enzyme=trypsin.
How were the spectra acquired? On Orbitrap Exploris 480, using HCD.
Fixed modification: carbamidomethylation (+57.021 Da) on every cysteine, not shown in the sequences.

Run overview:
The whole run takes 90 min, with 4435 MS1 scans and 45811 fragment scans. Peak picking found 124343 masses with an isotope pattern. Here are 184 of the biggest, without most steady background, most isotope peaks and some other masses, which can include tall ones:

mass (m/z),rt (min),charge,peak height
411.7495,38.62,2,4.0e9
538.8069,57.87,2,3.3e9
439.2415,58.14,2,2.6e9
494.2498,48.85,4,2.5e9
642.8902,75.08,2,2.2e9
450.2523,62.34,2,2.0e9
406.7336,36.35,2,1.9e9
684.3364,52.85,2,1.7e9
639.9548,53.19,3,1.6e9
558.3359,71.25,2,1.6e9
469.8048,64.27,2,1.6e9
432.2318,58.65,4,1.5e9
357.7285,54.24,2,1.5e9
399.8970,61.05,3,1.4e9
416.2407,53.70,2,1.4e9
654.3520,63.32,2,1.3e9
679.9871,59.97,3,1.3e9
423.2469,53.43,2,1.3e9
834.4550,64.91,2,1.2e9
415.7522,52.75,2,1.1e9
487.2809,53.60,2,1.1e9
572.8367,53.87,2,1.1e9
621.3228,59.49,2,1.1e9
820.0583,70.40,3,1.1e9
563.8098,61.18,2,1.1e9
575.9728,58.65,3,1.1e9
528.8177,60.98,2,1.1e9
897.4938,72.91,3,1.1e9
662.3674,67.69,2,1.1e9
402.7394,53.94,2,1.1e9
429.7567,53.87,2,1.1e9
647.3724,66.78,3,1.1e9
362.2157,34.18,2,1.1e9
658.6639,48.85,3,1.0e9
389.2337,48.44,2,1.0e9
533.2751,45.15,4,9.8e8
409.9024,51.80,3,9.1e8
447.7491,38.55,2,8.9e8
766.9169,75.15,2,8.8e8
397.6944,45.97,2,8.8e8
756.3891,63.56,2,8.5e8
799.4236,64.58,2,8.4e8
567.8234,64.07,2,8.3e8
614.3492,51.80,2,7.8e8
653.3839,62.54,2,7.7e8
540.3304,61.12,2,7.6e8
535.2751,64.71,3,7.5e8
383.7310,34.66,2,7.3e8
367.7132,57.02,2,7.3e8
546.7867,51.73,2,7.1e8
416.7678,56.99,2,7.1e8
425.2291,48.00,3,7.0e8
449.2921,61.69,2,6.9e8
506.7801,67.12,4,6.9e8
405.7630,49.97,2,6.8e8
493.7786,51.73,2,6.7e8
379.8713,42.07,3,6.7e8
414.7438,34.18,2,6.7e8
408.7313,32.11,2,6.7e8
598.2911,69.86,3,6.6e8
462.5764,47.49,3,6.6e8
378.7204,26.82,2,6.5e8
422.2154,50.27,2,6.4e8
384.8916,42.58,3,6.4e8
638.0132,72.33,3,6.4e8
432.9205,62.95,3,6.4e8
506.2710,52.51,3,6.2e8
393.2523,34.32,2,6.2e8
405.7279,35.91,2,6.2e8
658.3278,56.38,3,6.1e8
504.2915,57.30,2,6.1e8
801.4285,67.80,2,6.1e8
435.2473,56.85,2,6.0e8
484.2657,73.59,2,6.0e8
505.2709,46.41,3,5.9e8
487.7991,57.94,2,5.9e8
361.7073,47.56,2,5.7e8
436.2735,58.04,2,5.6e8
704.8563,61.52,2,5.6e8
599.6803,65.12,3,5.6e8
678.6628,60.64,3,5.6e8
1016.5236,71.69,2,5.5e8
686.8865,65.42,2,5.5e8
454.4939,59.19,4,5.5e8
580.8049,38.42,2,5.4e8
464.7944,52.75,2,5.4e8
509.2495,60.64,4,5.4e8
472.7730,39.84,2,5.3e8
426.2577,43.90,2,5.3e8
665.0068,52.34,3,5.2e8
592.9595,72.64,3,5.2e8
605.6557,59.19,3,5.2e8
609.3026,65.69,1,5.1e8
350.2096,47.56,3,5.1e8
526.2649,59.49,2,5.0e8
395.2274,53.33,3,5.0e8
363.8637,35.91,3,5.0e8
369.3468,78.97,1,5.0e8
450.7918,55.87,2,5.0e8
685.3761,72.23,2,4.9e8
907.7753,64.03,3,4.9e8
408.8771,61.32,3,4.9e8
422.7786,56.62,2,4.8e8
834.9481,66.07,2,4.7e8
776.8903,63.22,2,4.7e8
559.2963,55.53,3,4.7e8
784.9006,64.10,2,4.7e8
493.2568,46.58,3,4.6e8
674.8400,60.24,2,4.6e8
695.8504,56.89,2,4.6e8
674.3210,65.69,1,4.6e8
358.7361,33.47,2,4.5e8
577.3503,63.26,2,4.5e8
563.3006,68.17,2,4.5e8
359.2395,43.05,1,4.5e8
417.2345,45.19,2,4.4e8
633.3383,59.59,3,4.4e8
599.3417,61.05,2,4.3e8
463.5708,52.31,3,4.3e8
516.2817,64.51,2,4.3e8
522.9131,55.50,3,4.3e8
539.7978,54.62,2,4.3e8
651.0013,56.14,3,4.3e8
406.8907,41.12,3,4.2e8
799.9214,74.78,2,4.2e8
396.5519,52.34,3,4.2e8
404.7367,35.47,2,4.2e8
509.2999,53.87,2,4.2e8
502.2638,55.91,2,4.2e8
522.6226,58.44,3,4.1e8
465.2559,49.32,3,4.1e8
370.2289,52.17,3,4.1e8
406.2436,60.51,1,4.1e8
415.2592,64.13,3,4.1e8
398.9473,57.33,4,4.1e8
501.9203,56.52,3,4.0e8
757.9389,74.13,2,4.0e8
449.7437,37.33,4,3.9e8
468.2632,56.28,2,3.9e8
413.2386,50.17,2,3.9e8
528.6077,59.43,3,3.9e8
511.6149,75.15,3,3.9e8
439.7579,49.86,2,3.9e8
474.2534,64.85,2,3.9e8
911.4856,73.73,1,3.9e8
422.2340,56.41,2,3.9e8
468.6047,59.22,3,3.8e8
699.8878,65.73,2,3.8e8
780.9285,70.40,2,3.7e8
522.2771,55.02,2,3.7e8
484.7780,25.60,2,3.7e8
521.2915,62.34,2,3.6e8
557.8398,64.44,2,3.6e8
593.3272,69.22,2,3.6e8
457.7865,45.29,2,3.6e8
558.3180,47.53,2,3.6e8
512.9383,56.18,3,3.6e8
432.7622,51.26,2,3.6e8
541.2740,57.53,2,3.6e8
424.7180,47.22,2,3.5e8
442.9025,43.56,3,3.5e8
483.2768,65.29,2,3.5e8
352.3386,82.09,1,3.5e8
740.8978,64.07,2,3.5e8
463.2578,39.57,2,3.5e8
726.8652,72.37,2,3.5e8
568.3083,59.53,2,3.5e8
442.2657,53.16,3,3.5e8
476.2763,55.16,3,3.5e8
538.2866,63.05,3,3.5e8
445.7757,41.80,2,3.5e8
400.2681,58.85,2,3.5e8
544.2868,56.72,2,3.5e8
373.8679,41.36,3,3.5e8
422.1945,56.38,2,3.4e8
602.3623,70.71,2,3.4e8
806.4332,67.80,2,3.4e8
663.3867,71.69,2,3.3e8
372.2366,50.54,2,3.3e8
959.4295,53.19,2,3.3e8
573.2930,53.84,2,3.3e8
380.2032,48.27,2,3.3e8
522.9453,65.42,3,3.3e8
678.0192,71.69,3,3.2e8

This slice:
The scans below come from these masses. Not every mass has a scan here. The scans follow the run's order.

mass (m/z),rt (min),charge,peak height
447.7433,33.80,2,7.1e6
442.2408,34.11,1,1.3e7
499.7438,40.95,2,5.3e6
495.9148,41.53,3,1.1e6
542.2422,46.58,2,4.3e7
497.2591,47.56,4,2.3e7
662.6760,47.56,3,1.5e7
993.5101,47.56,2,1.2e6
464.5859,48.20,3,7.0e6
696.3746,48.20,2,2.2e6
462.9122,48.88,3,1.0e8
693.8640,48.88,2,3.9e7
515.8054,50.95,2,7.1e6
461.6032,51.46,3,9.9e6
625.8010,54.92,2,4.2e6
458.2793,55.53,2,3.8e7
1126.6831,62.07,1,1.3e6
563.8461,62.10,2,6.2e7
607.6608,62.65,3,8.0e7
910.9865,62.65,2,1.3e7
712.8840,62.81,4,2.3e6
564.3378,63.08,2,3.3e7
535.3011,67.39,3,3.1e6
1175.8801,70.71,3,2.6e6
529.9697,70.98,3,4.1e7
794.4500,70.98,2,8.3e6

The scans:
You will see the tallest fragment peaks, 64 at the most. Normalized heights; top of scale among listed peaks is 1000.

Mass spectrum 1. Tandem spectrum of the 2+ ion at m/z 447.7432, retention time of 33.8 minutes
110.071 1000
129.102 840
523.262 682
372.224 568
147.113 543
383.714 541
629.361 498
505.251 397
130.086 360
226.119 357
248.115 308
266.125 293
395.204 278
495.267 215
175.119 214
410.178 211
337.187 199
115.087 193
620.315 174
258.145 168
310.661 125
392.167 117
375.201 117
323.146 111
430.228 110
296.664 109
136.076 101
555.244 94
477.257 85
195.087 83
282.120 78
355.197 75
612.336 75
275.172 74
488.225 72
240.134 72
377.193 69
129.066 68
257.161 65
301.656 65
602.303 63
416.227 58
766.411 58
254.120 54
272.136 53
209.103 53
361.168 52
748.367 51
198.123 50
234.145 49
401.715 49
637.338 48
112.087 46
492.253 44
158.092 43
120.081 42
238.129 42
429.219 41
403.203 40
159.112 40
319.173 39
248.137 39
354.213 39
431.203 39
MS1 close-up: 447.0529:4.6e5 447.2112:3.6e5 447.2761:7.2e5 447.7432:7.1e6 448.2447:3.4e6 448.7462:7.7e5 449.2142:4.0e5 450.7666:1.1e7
Assignments: 110.071 is immonium H, 129.066 is b2, 129.102 is y1-18, 130.086 is y1-17, 147.113 is y1, 195.087 is int HG, 198.123 is int PQ-28, 209.103 is int AH, 226.119 is int PQ, 238.129 is a3, 248.115 is b3-18, 257.161 is y2-18, 258.145 is y2-17, 266.125 is b3, 275.172 is y2, 282.120 is int HGS, 301.656 is b7-18^2, 310.661 is b7^2, 323.146 is b4, 354.213 is y3-18, 355.197 is y3-17, 372.224 is y3, 375.201 is y7-17^2, 383.714 is y7^2, 392.167 is b5-18, 395.204 is int HGSL, 410.178 is b5, 495.267 is a6, 505.251 is b6-18, 523.262 is b6, 602.303 is b7-18, 612.336 is y6-17, 620.315 is b7, 629.361 is y6, 748.367 is b8
Call: GAHGSLPQK
Posterior probability: 99%

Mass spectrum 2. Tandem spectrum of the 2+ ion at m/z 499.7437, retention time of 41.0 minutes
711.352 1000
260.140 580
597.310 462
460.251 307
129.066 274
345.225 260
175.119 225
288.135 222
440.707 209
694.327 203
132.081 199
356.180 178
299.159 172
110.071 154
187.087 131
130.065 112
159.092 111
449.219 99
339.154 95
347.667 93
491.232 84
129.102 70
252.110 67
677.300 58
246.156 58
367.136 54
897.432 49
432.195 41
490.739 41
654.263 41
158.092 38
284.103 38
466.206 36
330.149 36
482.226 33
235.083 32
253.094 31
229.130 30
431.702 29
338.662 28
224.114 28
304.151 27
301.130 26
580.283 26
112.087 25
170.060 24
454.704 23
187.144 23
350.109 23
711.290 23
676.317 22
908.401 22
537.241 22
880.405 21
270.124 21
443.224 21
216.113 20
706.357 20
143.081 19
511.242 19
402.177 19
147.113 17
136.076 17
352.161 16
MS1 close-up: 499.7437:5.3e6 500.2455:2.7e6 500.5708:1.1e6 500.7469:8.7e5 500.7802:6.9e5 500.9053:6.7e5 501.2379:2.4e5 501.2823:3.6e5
Assignments: 110.071 is immonium H, 112.087 is immonium R-17, 158.092 is y1-17, 159.092 is immonium W, 175.119 is y1, 224.114 is int NH-28, 229.130 is y2-17, 246.156 is y2, 252.110 is int NH, 253.094 is int HD, 260.140 is a2, 270.124 is b4^2, 288.135 is b2, 299.159 is y5^2, 301.130 is int WN, 345.225 is y3, 347.667 is y6-17^2, 352.161 is int HDV, 356.180 is y6^2, 367.136 is int NHD, 402.177 is b3, 440.707 is y7-17^2, 443.224 is y4-17, 449.219 is y7^2, 460.251 is y4, 466.206 is int NHDV, 490.739 is prec-18^2, 491.232 is prec-17^2, 580.283 is y5-17, 597.310 is y5, 654.263 is b5, 694.327 is y6-17, 711.352 is y6, 880.405 is y7-17, 897.432 is y7
Call: TWNHDVAR
Posterior probability: 99%

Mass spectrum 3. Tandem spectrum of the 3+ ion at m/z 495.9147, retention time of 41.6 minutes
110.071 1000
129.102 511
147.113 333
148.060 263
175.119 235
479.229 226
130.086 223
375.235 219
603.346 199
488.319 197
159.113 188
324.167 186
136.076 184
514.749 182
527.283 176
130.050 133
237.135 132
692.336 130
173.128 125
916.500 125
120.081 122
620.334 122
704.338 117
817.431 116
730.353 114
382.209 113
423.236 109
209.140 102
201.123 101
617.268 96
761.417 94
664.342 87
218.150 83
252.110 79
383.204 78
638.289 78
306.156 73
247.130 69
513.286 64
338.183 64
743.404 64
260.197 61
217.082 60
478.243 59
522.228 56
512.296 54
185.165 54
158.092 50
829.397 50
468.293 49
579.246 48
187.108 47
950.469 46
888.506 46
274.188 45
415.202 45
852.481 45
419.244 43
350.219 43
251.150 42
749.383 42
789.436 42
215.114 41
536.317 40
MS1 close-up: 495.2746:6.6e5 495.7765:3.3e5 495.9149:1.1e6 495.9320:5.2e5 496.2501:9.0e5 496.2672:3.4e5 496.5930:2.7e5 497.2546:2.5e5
Assignments: 110.071 is immonium H, 158.092 is y1-17, 173.128 is a2, 175.119 is y1, 201.123 is b2, 274.188 is y2, 338.183 is b3, 375.235 is y3, 488.319 is y4, 603.346 is y5, 638.289 is b6, 743.404 is y7-18, 761.417 is y7
Call: SLHGNESGTDLTVR
Posterior probability: 99%

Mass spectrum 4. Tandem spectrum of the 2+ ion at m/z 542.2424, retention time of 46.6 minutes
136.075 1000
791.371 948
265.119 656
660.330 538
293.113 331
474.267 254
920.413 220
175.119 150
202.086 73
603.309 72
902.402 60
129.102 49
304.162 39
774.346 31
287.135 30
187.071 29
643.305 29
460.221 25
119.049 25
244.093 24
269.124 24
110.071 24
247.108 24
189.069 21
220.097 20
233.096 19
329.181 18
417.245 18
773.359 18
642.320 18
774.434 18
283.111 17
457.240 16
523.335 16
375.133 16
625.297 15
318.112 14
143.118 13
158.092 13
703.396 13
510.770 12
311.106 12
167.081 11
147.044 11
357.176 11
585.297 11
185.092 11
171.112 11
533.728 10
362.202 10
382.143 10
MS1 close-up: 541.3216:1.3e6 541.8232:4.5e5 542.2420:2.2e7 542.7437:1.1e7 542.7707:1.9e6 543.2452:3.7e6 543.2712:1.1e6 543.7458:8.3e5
Assignments: 136.075 is immonium Y, 143.118 is int GI-28, 158.092 is y1-17, 171.112 is int GI, 175.119 is y1, 187.071 is int GE, 189.069 is int MG, 244.093 is int GEG, 265.119 is a2, 287.135 is y2-17, 293.113 is b2, 304.162 is y2, 318.112 is int EMG, 357.176 is int GEGI, 375.133 is int MGEG, 417.245 is y3, 457.240 is y4-17, 474.267 is y4, 533.728 is prec-17^2, 585.297 is y5-18, 603.309 is y5, 642.320 is y6-18, 643.305 is y6-17, 660.330 is y6, 773.359 is y7-18, 774.346 is y7-17, 791.371 is y7, 902.402 is y8-18, 920.413 is y8
Call: YEMGEGIER
Posterior probability: 99%
Further peaks fit a co-eluting peptide: M[Oxidation]YAVIETGGK (2+), giving 311.106 is b2, 362.202 is y4, 382.143 is b3, 703.396 is y7, 774.434 is y8

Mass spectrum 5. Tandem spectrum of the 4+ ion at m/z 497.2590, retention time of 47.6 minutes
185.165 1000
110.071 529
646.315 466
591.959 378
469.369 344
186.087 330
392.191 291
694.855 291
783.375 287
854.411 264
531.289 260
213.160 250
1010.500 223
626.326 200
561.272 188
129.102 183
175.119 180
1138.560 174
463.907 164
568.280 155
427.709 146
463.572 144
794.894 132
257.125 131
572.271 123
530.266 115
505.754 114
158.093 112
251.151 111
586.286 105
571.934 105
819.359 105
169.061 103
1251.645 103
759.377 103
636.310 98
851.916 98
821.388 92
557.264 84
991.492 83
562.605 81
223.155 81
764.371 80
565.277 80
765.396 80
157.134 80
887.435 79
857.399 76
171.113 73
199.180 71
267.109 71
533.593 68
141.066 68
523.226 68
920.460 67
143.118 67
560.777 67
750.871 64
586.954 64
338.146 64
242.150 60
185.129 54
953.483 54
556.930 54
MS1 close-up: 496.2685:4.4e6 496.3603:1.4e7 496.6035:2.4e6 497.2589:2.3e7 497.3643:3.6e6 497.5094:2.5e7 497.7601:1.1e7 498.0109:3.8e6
Assignments: 110.071 is immonium H, 143.118 is int VA-28, 157.134 is int IA-28, 158.093 is y1-17, 171.113 is int VA, 175.119 is y1, 185.129 is int IA, 185.165 is a2, 186.087 is int AN, 213.160 is b2, 223.155 is int HL-28, 242.150 is int LQ, 251.151 is int HL, 257.125 is int ANA, 267.109 is int EH, 338.146 is int AEH, 392.191 is y6^2, 427.709 is y7^2, 463.572 is y12^3, 463.907 is y12^3+i, 505.754 is y9^2, 530.266 is y14^3, 531.289 is y4, 560.777 is y10-18^2, 561.272 is y10-17^2, 568.280 is y15^3, 591.959 is y16^3, 626.326 is y11^2, 646.315 is y5, 694.855 is y12^2, 759.377 is y13^2, 783.375 is y6, 794.894 is y14^2, 851.916 is y15^2, 854.411 is y7, 887.435 is y16^2, 953.483 is y8, 1010.500 is y9, 1138.560 is y10, 1251.645 is y11
Call: VIANAEHLQGVAHDNLER
Posterior probability: 99%

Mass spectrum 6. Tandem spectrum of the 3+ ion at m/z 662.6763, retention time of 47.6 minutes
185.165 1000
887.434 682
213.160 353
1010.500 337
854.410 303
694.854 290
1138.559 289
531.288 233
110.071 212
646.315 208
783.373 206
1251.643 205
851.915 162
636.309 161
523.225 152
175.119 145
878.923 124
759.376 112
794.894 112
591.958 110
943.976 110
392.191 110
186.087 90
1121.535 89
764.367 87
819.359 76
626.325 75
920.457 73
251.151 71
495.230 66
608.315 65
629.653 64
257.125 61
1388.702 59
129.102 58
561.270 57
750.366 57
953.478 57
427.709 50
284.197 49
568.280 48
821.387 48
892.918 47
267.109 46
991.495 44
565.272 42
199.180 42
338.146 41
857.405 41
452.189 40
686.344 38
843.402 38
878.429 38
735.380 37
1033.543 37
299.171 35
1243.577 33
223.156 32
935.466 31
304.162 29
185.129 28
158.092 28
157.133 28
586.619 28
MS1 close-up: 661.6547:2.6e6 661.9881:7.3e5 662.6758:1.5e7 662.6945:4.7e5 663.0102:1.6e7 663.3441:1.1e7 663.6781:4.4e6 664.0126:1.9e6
The same neutral mass as scan 5, in a different charge state and at about the same time. Shared peaks include scan 5's y11^2, y12^2, y13^2, y14^2, y15^2, y15^3, y16^2 and y16^3.
Assignments: 110.071 is immonium H, 157.133 is int IA-28, 158.092 is y1-17, 175.119 is y1, 185.129 is int IA, 185.165 is a2, 186.087 is int AN, 213.160 is b2, 223.156 is int HL-28, 251.151 is int HL, 257.125 is int ANA, 267.109 is int EH, 284.197 is b3, 299.171 is int IAN, 304.162 is y2, 338.146 is int AEH, 392.191 is y6^2, 427.709 is y7^2, 452.189 is int NAEH, 531.288 is y4, 561.270 is y10-17^2, 568.280 is y15^3, 591.958 is y16^3, 626.325 is y11^2, 629.653 is y17^3, 646.315 is y5, 686.344 is y12-17^2, 694.854 is y12^2, 735.380 is b7, 750.366 is y13-18^2, 759.376 is y13^2, 783.373 is y6, 794.894 is y14^2, 843.402 is y15-17^2, 851.915 is y15^2, 854.410 is y7, 878.429 is y16-18^2, 878.923 is y16-17^2, 887.434 is y16^2, 935.466 is y8-18, 943.976 is y17^2, 953.478 is y8, 1010.500 is y9, 1033.543 is b10, 1121.535 is y10-17, 1138.559 is y10, 1251.643 is y11, 1388.702 is y12
Call: VIANAEHLQGVAHDNLER
Posterior probability: 99%

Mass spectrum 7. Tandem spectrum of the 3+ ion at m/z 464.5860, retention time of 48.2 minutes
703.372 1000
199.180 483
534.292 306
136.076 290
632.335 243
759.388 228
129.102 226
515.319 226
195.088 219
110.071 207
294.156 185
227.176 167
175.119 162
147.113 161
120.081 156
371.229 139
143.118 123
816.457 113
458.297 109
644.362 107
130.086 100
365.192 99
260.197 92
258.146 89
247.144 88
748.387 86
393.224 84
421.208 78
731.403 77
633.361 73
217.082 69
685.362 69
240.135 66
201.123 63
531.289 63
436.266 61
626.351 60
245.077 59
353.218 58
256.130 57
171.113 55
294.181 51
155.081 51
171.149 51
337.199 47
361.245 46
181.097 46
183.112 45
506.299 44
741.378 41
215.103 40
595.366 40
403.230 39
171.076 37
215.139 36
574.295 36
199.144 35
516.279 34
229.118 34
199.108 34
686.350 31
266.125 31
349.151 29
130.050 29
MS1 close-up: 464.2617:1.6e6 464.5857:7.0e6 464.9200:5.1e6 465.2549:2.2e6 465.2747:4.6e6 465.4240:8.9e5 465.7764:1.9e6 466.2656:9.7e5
Assignments: 129.102 is y1-18, 130.086 is y1-17, 136.076 is immonium Y, 147.113 is y1, 240.135 is b2-18, 256.130 is int GPT, 258.146 is b2, 260.197 is y2, 353.218 is b3-18, 361.245 is y3, 371.229 is b3, 458.297 is y4, 506.299 is a4, 515.319 is y5, 516.279 is b4-18, 534.292 is b4, 626.351 is y6-18, 633.361 is b5, 644.362 is y6, 741.378 is y7-18, 748.387 is b6, 759.388 is y7
Call: KEIYVDEGPTLK
Posterior probability: 99%

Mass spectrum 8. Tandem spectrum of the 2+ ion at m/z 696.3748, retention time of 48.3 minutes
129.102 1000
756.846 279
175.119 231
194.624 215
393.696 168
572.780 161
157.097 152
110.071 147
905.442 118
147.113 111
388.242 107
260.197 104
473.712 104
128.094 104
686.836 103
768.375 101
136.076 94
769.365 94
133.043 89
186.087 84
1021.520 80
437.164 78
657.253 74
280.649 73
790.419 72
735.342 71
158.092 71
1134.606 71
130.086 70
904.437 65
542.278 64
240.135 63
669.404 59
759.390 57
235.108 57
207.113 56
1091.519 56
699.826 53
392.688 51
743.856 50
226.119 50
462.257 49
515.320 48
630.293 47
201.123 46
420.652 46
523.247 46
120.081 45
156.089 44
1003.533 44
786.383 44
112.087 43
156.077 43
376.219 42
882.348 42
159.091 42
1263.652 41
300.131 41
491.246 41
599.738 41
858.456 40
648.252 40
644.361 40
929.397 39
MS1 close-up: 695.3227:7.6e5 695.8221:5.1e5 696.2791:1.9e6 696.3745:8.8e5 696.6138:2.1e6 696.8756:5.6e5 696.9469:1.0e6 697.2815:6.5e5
The same neutral mass as scan 7, in a different charge state and at about the same time. The peaks in common include that scan's y1, y2, y5, y6 and y7.
Assignments: 129.102 is y1-18, 130.086 is y1-17, 136.076 is immonium Y, 147.113 is y1, 240.135 is b2-18, 260.197 is y2, 515.320 is y5, 644.361 is y6, 759.390 is y7, 858.456 is y8, 1021.520 is y9, 1134.606 is y10, 1263.652 is y11
Call: KEIYVDEGPTLK
Posterior probability: 90%

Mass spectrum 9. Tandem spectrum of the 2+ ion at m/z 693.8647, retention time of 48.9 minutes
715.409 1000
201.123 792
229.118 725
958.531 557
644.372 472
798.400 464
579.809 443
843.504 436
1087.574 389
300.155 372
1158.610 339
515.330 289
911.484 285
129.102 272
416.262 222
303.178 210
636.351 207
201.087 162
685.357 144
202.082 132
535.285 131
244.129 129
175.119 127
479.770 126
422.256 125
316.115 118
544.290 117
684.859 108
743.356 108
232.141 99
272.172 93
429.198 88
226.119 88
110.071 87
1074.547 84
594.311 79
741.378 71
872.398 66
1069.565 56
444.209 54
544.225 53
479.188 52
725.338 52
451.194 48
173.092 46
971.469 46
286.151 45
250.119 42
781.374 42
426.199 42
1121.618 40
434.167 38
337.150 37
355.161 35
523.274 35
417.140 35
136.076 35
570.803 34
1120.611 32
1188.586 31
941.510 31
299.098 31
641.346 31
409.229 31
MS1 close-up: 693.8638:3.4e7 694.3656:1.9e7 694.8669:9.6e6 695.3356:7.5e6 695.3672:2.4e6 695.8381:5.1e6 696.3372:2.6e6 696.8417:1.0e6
Assignments: 173.092 is int AE-28, 175.119 is y1, 201.087 is int AE, 201.123 is a2, 229.118 is b2, 232.141 is y2, 244.129 is int DK, 286.151 is y3-17, 300.155 is b3, 303.178 is y3, 316.115 is int AED, 416.262 is y4, 422.256 is y8^2, 429.198 is b4, 444.209 is int AEDK, 479.770 is y9^2, 515.330 is y5, 535.285 is y10-18^2, 544.225 is b5, 544.290 is y10^2, 570.803 is y11-18^2, 579.809 is y11^2, 636.351 is y12^2, 644.372 is y6, 684.859 is prec-18^2, 685.357 is prec-17^2, 715.409 is y7, 743.356 is b7, 843.504 is y8, 872.398 is b8, 941.510 is y9-17, 958.531 is y9, 971.469 is b9, 1069.565 is y10-18, 1087.574 is y10, 1158.610 is y11
Call: DLAEDKAEVIAGR
Posterior probability: 99%

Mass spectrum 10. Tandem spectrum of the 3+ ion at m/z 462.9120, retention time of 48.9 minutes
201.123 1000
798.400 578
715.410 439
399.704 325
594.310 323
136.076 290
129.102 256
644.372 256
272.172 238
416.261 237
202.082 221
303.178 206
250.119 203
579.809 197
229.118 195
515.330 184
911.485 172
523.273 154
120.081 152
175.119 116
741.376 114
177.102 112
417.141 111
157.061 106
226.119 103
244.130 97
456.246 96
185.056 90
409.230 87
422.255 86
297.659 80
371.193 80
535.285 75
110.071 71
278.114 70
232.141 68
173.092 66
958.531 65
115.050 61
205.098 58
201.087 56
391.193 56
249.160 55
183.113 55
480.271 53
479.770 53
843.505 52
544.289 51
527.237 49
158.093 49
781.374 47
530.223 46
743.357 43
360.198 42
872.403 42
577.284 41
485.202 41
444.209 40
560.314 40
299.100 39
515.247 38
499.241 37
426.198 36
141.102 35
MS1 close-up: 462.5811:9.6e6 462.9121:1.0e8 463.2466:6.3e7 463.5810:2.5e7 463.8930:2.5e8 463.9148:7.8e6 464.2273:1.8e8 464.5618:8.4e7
Same neutral mass as scan 9, in a different charge state and at about the same time. Recurring here: that scan's y6, y7, y8, y8^2, y9, y9^2, y10^2 and y11^2.
Assignments: 158.093 is y1-17, 175.119 is y1, 201.123 is a2, 229.118 is b2, 232.141 is y2, 303.178 is y3, 416.261 is y4, 422.255 is y8^2, 444.209 is int AEDK, 479.770 is y9^2, 480.271 is y9^2+i, 515.330 is y5, 535.285 is y10-18^2, 544.289 is y10^2, 579.809 is y11^2, 644.372 is y6, 715.410 is y7, 743.357 is b7, 843.505 is y8, 872.403 is b8, 958.531 is y9
Call: DLAEDKAEVIAGR
Posterior probability: 99%

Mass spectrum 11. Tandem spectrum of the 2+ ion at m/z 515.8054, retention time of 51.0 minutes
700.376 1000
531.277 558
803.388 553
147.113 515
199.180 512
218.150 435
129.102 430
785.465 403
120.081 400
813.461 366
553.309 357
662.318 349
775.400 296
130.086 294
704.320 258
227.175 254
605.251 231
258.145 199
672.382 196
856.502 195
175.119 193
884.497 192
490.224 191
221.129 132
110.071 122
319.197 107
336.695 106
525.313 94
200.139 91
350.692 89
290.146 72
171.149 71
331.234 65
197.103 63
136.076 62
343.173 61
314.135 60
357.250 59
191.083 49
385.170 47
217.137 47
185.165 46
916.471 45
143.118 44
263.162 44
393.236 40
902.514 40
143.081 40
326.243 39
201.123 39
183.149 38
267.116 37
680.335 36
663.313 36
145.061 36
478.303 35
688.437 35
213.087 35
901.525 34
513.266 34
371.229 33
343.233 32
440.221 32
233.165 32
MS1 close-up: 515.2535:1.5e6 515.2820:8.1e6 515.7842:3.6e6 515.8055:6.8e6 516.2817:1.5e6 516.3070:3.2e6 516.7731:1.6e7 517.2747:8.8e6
Assignments: 120.081 is immonium F, 129.102 is y1-18, 130.086 is y1-17, 147.113 is y1, 197.103 is b2-17, 200.139 is y2-18, 201.123 is y2-17, 218.150 is y2, 331.234 is y3, 343.173 is b3, 350.692 is b6^2, 440.221 is b4, 478.303 is y4, 525.313 is a5, 553.309 is b5, 672.382 is a6, 688.437 is y6, 700.376 is b6, 785.465 is a7, 813.461 is b7, 856.502 is a8, 884.497 is b8
Call: GREPIFIAK
Posterior probability: 99%

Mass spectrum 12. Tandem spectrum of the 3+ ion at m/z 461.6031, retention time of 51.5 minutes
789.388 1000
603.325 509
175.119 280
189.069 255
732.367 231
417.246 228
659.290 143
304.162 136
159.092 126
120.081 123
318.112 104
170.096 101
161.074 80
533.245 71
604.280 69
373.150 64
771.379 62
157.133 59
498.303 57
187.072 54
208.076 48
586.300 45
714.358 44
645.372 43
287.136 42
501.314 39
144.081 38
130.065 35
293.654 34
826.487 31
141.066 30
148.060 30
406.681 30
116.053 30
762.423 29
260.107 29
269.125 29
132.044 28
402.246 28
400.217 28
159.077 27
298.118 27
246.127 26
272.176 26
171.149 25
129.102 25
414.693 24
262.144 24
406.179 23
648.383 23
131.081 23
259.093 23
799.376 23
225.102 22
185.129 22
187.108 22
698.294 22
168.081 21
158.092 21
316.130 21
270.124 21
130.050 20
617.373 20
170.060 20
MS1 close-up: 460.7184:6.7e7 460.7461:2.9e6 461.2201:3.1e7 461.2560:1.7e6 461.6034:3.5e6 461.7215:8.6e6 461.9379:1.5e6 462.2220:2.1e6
Assignments: 129.102 is y1-18, 157.133 is a2, 185.129 is b2, 187.108 is y2-17, 400.217 is y4-17, 417.246 is y4, 826.487 is y8
Call: AIVCIVGRPNVGK
Posterior probability: 30%
Further peaks fit a co-eluting peptide: MGEWIER (2+), giving 175.119 is y1, 189.069 is b2, 304.162 is y2, 318.112 is b3, 603.325 is y4, 732.367 is y5, 789.388 is y6

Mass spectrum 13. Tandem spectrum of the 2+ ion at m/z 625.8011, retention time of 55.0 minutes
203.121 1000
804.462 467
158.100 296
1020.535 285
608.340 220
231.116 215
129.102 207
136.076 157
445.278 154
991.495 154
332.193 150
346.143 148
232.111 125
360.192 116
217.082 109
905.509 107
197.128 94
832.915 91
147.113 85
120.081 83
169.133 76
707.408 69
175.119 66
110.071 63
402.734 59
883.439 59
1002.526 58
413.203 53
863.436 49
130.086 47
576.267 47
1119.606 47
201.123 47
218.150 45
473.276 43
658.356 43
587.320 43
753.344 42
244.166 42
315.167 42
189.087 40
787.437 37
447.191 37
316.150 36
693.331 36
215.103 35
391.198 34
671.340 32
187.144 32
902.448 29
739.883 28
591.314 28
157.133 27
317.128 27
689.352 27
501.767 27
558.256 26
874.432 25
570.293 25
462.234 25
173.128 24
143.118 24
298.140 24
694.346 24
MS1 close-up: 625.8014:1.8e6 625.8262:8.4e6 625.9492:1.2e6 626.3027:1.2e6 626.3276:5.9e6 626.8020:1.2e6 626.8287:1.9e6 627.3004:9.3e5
Assignments: 120.081 is immonium F, 175.119 is y1, 232.111 is a2, 317.128 is b3, 693.331 is y6, 863.436 is y8, 991.495 is y10
Call: CVGAGLFQAGDR
Posterior probability: 55%

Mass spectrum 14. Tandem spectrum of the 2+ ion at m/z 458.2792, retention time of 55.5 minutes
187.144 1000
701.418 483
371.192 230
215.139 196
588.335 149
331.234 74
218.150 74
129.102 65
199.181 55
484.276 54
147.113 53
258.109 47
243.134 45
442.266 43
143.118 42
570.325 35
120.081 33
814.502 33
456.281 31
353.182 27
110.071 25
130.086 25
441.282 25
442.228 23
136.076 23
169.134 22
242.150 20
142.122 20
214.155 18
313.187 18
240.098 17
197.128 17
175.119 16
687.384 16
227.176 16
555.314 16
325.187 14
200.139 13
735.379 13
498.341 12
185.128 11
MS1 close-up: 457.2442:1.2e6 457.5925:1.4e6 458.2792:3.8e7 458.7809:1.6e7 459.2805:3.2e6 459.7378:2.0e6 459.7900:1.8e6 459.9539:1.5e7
Assignments: 129.102 is y1-18, 130.086 is y1-17, 147.113 is y1, 185.128 is int IA, 187.144 is a2, 197.128 is b2-18, 199.181 is int LL-28, 200.139 is y2-18, 214.155 is int QI-28, 215.139 is b2, 218.150 is y2, 227.176 is int LL, 240.098 is int EQ-18, 242.150 is int QI, 243.134 is int LE, 258.109 is int EQ, 313.187 is int QIA, 331.234 is y3, 353.182 is int LEQ-18, 371.192 is int LEQ, 441.282 is y4-18, 442.228 is int EQIA, 442.266 is y4-17, 484.276 is int LLEQ, 570.325 is y5-18, 588.335 is y5, 701.418 is y6, 814.502 is y7
Call: TLLEQIAK
Posterior probability: 98%

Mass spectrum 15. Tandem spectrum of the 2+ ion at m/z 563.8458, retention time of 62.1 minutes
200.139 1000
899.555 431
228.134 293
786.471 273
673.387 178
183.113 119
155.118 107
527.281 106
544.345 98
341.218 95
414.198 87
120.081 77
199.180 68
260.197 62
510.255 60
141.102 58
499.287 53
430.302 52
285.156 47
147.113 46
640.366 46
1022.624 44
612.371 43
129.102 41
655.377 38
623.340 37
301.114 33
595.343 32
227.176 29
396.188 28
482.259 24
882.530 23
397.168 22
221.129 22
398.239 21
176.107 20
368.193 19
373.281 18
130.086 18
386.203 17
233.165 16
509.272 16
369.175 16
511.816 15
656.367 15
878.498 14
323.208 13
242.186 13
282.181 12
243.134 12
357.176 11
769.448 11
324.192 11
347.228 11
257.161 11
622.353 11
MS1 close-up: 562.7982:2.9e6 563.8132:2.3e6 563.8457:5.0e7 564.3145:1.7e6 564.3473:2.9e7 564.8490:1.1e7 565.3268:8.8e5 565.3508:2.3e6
Assignments: 129.102 is y1-18, 130.086 is y1-17, 147.113 is y1, 199.180 is int IL-28, 200.139 is a2, 227.176 is int IL, 228.134 is b2, 242.186 is y2-18, 243.134 is int IE, 260.197 is y2, 285.156 is int NGI, 301.114 is int ENG, 323.208 is b3-18, 324.192 is b3-17, 341.218 is b3, 357.176 is int IEN, 373.281 is y3, 398.239 is int NGIL, 414.198 is int IENG, 430.302 is y4, 544.345 is y5, 655.377 is y6-18, 656.367 is y6-17, 673.387 is y6, 769.448 is y7-17, 786.471 is y7, 882.530 is y8-17, 899.555 is y8
Call: NILIENGILK
Posterior probability: 99%

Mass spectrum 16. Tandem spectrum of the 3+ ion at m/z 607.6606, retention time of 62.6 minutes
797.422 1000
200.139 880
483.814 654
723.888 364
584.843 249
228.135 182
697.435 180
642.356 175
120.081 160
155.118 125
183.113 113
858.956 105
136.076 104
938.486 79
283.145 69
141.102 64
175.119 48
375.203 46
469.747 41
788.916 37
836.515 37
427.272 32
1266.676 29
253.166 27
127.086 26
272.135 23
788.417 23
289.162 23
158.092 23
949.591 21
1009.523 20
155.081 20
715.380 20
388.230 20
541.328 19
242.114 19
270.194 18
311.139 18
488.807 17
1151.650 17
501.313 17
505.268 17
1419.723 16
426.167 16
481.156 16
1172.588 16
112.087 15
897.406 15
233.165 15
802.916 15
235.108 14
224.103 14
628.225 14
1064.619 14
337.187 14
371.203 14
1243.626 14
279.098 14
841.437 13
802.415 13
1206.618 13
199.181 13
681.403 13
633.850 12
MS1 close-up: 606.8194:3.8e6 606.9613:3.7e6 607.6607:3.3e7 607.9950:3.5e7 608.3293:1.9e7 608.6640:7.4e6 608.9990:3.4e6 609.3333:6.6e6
Assignments: 112.087 is immonium R-17, 120.081 is immonium F, 136.076 is immonium Y, 158.092 is y1-17, 175.119 is y1, 200.139 is a2, 228.135 is b2, 270.194 is int IR, 272.135 is y3-17, 279.098 is int YD, 283.145 is int FY-28, 289.162 is y3, 311.139 is int FY, 371.203 is y4-17, 375.203 is b3, 388.230 is y4, 426.167 is int FYD, 427.272 is y8^2, 481.156 is int YDSD, 483.814 is y9^2, 501.313 is y5, 541.328 is y10^2, 584.843 is y11^2, 642.356 is y12^2, 697.435 is y7, 715.380 is y13-17^2, 723.888 is y13^2, 788.417 is y14-18^2, 788.916 is y14-17^2, 797.422 is y14^2, 836.515 is y8-17, 949.591 is y9-17, 1064.619 is y10-17, 1151.650 is y11-17, 1266.676 is y12-17
Call: NIFYDSDIRPVIVGGR
Posterior probability: 99%

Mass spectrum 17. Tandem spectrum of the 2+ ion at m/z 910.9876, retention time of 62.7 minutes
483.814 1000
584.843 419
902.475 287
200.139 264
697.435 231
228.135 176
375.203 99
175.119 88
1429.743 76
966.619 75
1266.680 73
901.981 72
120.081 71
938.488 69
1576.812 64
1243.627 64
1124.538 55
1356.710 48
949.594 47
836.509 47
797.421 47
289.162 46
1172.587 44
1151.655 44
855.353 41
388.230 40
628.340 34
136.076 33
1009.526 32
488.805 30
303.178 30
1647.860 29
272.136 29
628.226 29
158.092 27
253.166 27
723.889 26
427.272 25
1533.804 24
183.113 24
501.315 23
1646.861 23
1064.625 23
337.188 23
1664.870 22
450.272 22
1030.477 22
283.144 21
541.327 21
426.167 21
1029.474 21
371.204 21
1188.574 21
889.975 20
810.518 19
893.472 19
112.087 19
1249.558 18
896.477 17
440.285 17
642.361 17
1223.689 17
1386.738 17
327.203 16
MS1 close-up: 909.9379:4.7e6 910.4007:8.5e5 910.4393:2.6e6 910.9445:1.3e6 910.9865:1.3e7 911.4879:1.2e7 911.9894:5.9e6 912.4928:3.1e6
The same neutral mass as scan 16, in a different charge state and at about the same time. The peaks in common include that scan's y7, y8^2, y9^2, y10^2, y11^2, y12^2, y13^2 and y14^2.
Assignments: 112.087 is immonium R-17, 120.081 is immonium F, 136.076 is immonium Y, 158.092 is y1-17, 175.119 is y1, 200.139 is a2, 228.135 is b2, 272.136 is y3-17, 289.162 is y3, 327.203 is int IVGG, 371.204 is y4-17, 375.203 is b3, 388.230 is y4, 426.167 is int FYD, 427.272 is y8^2, 483.814 is y9^2, 501.315 is y5, 541.327 is y10^2, 584.843 is y11^2, 642.361 is y12^2, 697.435 is y7, 723.889 is y13^2, 797.421 is y14^2, 836.509 is y8-17, 855.353 is b7, 901.981 is prec-18^2, 902.475 is prec-17^2, 949.594 is y9-17, 966.619 is y9, 1064.625 is y10-17, 1124.538 is b9, 1151.655 is y11-17, 1266.680 is y12-17, 1429.743 is y13-17, 1576.812 is y14-17, 1646.861 is b15, 1647.860 is b15+i
Call: NIFYDSDIRPVIVGGR
Posterior probability: 99%

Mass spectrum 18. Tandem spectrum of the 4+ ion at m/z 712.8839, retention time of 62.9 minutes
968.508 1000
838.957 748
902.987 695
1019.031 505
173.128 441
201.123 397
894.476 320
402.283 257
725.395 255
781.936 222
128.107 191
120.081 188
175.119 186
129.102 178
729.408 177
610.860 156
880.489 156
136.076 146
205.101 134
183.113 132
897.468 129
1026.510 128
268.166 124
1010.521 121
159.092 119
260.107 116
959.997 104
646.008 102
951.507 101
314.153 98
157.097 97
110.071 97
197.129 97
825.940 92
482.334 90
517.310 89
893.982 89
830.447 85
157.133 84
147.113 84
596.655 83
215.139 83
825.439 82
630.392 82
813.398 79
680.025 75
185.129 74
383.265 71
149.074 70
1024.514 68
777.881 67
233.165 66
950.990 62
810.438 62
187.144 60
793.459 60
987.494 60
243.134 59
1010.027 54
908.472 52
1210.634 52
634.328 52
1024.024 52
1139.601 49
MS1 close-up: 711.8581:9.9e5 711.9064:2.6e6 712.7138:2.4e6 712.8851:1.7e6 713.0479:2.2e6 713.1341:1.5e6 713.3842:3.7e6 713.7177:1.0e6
Assignments: 175.119 is y1, 729.408 is y6, 825.439 is b15^2, 825.940 is b15^2+i, 987.494 is y8
Call: KVIIPRPDISPSACDVLEEPVVVCR
Posterior probability: 60%

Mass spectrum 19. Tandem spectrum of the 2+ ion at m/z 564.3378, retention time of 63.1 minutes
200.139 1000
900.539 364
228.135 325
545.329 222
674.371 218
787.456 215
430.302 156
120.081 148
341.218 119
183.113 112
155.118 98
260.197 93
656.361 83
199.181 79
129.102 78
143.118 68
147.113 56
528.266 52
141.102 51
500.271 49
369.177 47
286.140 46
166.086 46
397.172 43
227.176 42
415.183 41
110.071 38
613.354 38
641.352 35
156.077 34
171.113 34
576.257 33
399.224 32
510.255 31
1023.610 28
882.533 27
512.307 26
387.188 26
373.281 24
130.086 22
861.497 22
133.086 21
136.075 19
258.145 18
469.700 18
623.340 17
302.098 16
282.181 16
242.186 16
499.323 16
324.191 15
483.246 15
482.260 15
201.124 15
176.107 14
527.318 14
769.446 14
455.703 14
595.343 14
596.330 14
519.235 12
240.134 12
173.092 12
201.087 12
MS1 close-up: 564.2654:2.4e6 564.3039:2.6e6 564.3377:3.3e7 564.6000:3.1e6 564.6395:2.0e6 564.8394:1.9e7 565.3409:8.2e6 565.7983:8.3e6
Compared with scan 15, this peptide measures about 0.98 Da heavier. Recurring here: scan 15's b2, b3, y1, y2, y3 and y4. Shifted by that mass: that scan's y5 to 545.329, y6 to 674.371, y7 to 787.456, y8 to 900.539.
Assignments: 129.102 is y1-18, 130.086 is y1-17, 143.118 is int GI-28, 147.113 is y1, 171.113 is int GI, 199.181 is int IL-28, 200.139 is a2, 227.176 is int IL, 228.135 is b2, 242.186 is y2-18, 260.197 is y2, 286.140 is int N[Deamidated]GI, 302.098 is int EN[Deamidated]G, 324.191 is b3-17, 341.218 is b3, 373.281 is y3, 399.224 is int N[Deamidated]GIL, 415.183 is int IEN[Deamidated]G, 430.302 is y4, 545.329 is y5, 656.361 is y6-18, 674.371 is y6, 769.446 is y7-18, 787.456 is y7, 882.533 is y8-18, 900.539 is y8
Call: NILIEN[Deamidated]GILK
Posterior probability: 99%

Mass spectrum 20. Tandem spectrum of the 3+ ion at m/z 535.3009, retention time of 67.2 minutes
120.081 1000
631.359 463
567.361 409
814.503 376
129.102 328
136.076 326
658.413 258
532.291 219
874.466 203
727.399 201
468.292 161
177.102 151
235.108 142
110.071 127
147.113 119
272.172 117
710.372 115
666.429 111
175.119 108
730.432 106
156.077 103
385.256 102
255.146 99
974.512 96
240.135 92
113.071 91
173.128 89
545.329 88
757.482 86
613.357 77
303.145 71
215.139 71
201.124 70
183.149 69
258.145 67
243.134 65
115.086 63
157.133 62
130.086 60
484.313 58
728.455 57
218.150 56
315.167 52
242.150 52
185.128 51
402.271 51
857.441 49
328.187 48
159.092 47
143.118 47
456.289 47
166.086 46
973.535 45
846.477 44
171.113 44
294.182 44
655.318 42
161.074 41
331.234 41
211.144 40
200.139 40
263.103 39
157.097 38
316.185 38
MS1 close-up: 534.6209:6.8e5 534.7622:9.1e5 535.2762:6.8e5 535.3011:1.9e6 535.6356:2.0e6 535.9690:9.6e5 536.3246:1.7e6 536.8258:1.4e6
Assignments: 120.081 is immonium F, 175.119 is y1, 183.149 is int IP-28, 211.144 is int IP, 215.139 is int LE-28, 243.134 is int LE, 255.146 is y2-17, 272.172 is y2, 316.185 is y5^2, 385.256 is y3, 468.292 is y4-64, 484.313 is b4, 532.291 is y4, 567.361 is y5-64, 613.357 is b5, 631.359 is y5, 666.429 is y6-64, 710.372 is b6-17, 727.399 is b6, 730.432 is y6, 846.477 is a7, 857.441 is b7-17, 874.466 is b7, 973.535 is b8, 974.512 is y8-17
Call: KLELENFVVM[Oxidation]IPR
Posterior probability: 98%

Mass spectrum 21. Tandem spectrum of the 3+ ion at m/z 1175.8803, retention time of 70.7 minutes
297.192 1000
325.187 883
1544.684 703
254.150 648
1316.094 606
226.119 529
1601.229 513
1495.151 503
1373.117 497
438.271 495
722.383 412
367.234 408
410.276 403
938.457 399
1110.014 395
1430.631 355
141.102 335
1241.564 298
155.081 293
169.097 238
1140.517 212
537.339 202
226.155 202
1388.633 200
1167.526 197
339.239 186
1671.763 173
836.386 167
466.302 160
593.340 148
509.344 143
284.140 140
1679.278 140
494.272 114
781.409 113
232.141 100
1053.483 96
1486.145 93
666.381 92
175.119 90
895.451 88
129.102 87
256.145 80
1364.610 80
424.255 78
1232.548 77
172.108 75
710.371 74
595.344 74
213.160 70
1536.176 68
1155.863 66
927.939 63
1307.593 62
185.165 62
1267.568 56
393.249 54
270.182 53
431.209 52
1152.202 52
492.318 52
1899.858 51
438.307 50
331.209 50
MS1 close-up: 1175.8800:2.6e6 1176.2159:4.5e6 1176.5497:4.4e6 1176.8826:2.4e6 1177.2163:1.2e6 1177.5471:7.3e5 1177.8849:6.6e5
Assignments: 141.102 is a2, 155.081 is int PG, 169.097 is b2, 175.119 is y1, 185.165 is int VI-28, 213.160 is int VI, 226.119 is b3, 232.141 is y2, 254.150 is int PGV, 256.145 is int PW-28, 270.182 is int GVI, 284.140 is int PW, 297.192 is a4, 325.187 is b4, 331.209 is y3, 367.234 is int PGVI, 410.276 is a5, 431.209 is int PWF, 438.271 is b5, 466.302 is int PGVIV, 494.272 is y4, 509.344 is a6, 537.339 is b6, 593.340 is y5, 595.344 is int PGVIVE, 666.381 is b7, 722.383 is y6, 781.409 is b8, 836.386 is y14^2, 895.451 is b9, 927.939 is b17^2, 938.457 is y8, 1053.483 is y9, 1110.014 is y18^2, 1140.517 is y10, 1152.202 is y30^3, 1167.526 is y19^2, 1241.564 is y11, 1267.568 is y21^2, 1316.094 is y22^2, 1364.610 is y23-17^2, 1373.117 is y23^2, 1388.633 is y12, 1430.631 is y24^2, 1486.145 is y25-18^2, 1495.151 is y25^2, 1536.176 is y26-17^2, 1544.684 is y26^2, 1601.229 is y27^2, 1671.763 is y14, 1679.278 is y29^2, 1899.858 is y16
Call: APGVIVEDNPAEDRYPMPWFTSDTDEVYVGR
Posterior probability: 99%

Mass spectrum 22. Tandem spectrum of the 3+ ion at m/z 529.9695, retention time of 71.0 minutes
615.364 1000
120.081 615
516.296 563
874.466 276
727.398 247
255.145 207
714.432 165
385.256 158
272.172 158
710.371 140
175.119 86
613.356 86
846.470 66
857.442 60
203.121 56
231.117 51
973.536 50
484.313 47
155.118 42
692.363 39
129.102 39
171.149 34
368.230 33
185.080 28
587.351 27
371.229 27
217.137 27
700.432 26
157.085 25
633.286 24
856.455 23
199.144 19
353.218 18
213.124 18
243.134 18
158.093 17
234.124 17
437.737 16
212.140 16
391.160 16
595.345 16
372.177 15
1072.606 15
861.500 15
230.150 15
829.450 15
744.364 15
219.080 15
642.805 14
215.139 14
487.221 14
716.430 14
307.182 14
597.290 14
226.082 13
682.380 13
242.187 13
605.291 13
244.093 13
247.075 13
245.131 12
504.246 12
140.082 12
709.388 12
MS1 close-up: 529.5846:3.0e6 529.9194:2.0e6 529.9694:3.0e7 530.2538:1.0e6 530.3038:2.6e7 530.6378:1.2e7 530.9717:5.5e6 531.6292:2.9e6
Against scan 20, the neutral mass is about 15.99 Da lighter. Recurring here: that scan's b4, b5, b6, b7, b8, y1, y2 and y3. Shifted by that mass: scan 20's y4 to 516.296, y5 to 615.364, y6 to 714.432.
Assignments: 120.081 is immonium F, 158.093 is y1-17, 171.149 is int VV-28, 175.119 is y1, 199.144 is int VV, 203.121 is int VM-28, 215.139 is int LE-28, 217.137 is int MI-28, 226.082 is int EN-18, 231.117 is int VM, 242.187 is b2, 243.134 is int LE, 244.093 is int EN, 245.131 is int MI, 255.145 is y2-17, 272.172 is y2, 307.182 is b5^2, 353.218 is b3-18, 368.230 is y3-17, 371.229 is b3, 372.177 is int ELE, 385.256 is y3, 391.160 is int ENF, 437.737 is b7^2, 484.313 is b4, 504.246 is int LENF, 516.296 is y4, 595.345 is b5-18, 613.356 is b5, 615.364 is y5, 709.388 is b6-18, 710.371 is b6-17, 714.432 is y6, 727.398 is b6, 846.470 is a7, 856.455 is b7-18, 857.442 is b7-17, 861.500 is y7, 874.466 is b7, 973.536 is b8, 1072.606 is b9
Call: KLELENFVVMIPR
Posterior probability: 99%

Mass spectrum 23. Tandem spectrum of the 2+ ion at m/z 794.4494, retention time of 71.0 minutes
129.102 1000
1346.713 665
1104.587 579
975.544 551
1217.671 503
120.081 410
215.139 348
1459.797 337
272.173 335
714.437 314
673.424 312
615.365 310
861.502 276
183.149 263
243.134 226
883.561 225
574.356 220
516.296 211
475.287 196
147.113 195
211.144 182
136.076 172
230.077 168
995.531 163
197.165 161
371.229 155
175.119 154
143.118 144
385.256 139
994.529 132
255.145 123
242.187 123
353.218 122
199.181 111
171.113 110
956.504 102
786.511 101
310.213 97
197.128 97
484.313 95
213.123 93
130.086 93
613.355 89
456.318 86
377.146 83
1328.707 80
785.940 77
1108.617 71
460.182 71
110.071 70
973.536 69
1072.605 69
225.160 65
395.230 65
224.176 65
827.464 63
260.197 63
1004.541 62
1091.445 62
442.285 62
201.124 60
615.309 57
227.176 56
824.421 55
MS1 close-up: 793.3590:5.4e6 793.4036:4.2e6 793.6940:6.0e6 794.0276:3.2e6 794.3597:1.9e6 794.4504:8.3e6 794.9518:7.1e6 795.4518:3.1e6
The same neutral mass as scan 22, at another charge and at about the same time. Recurring here: scan 22's b9, y1, y2, y3, y4, y5, y6 and y7.
Assignments: 120.081 is immonium F, 175.119 is y1, 183.149 is int IP-28, 211.144 is int IP, 215.139 is int LE-28, 224.176 is b2-18, 225.160 is b2-17, 242.187 is b2, 243.134 is int LE, 255.145 is y2-17, 272.173 is y2, 353.218 is b3-18, 371.229 is b3, 385.256 is y3, 456.318 is a4, 484.313 is b4, 516.296 is y4, 613.355 is b5, 615.365 is y5, 714.437 is y6, 785.940 is prec-17^2, 861.502 is y7, 956.504 is b8-17, 973.536 is b8, 975.544 is y8, 1072.605 is b9, 1104.587 is y9, 1217.671 is y10, 1328.707 is y11-18, 1346.713 is y11, 1459.797 is y12
Call: KLELENFVVMIPR
Posterior probability: 99%

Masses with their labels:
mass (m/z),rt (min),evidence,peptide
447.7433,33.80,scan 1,GAHGSLPQK
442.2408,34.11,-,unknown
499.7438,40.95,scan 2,TWNHDVAR
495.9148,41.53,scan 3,SLHGNESGTDLTVR
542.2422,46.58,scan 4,YEMGEGIER
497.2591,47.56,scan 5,VIANAEHLQGVAHDNLER
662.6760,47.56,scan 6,VIANAEHLQGVAHDNLER
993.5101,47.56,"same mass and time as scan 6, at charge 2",VIANAEHLQGVAHDNLER
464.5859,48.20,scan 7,KEIYVDEGPTLK
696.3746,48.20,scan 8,KEIYVDEGPTLK
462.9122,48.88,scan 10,DLAEDKAEVIAGR
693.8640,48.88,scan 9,DLAEDKAEVIAGR
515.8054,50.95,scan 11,GREPIFIAK
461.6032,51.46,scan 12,AIVCIVGRPNVGK (only a guess)
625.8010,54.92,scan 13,CVGAGLFQAGDR (uncertain)
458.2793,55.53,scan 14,TLLEQIAK
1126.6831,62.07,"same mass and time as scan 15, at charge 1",NILIENGILK
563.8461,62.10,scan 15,NILIENGILK
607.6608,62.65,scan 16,NIFYDSDIRPVIVGGR
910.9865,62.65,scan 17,NIFYDSDIRPVIVGGR
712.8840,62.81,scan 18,KVIIPRPDISPSACDVLEEPVVVCR (uncertain)
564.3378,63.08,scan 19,NILIEN[Deamidated]GILK
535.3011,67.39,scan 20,KLELENFVVM[Oxidation]IPR
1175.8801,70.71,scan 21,APGVIVEDNPAEDRYPMPWFTSDTDEVYVGR
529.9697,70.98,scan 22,KLELENFVVMIPR
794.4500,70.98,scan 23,KLELENFVVMIPR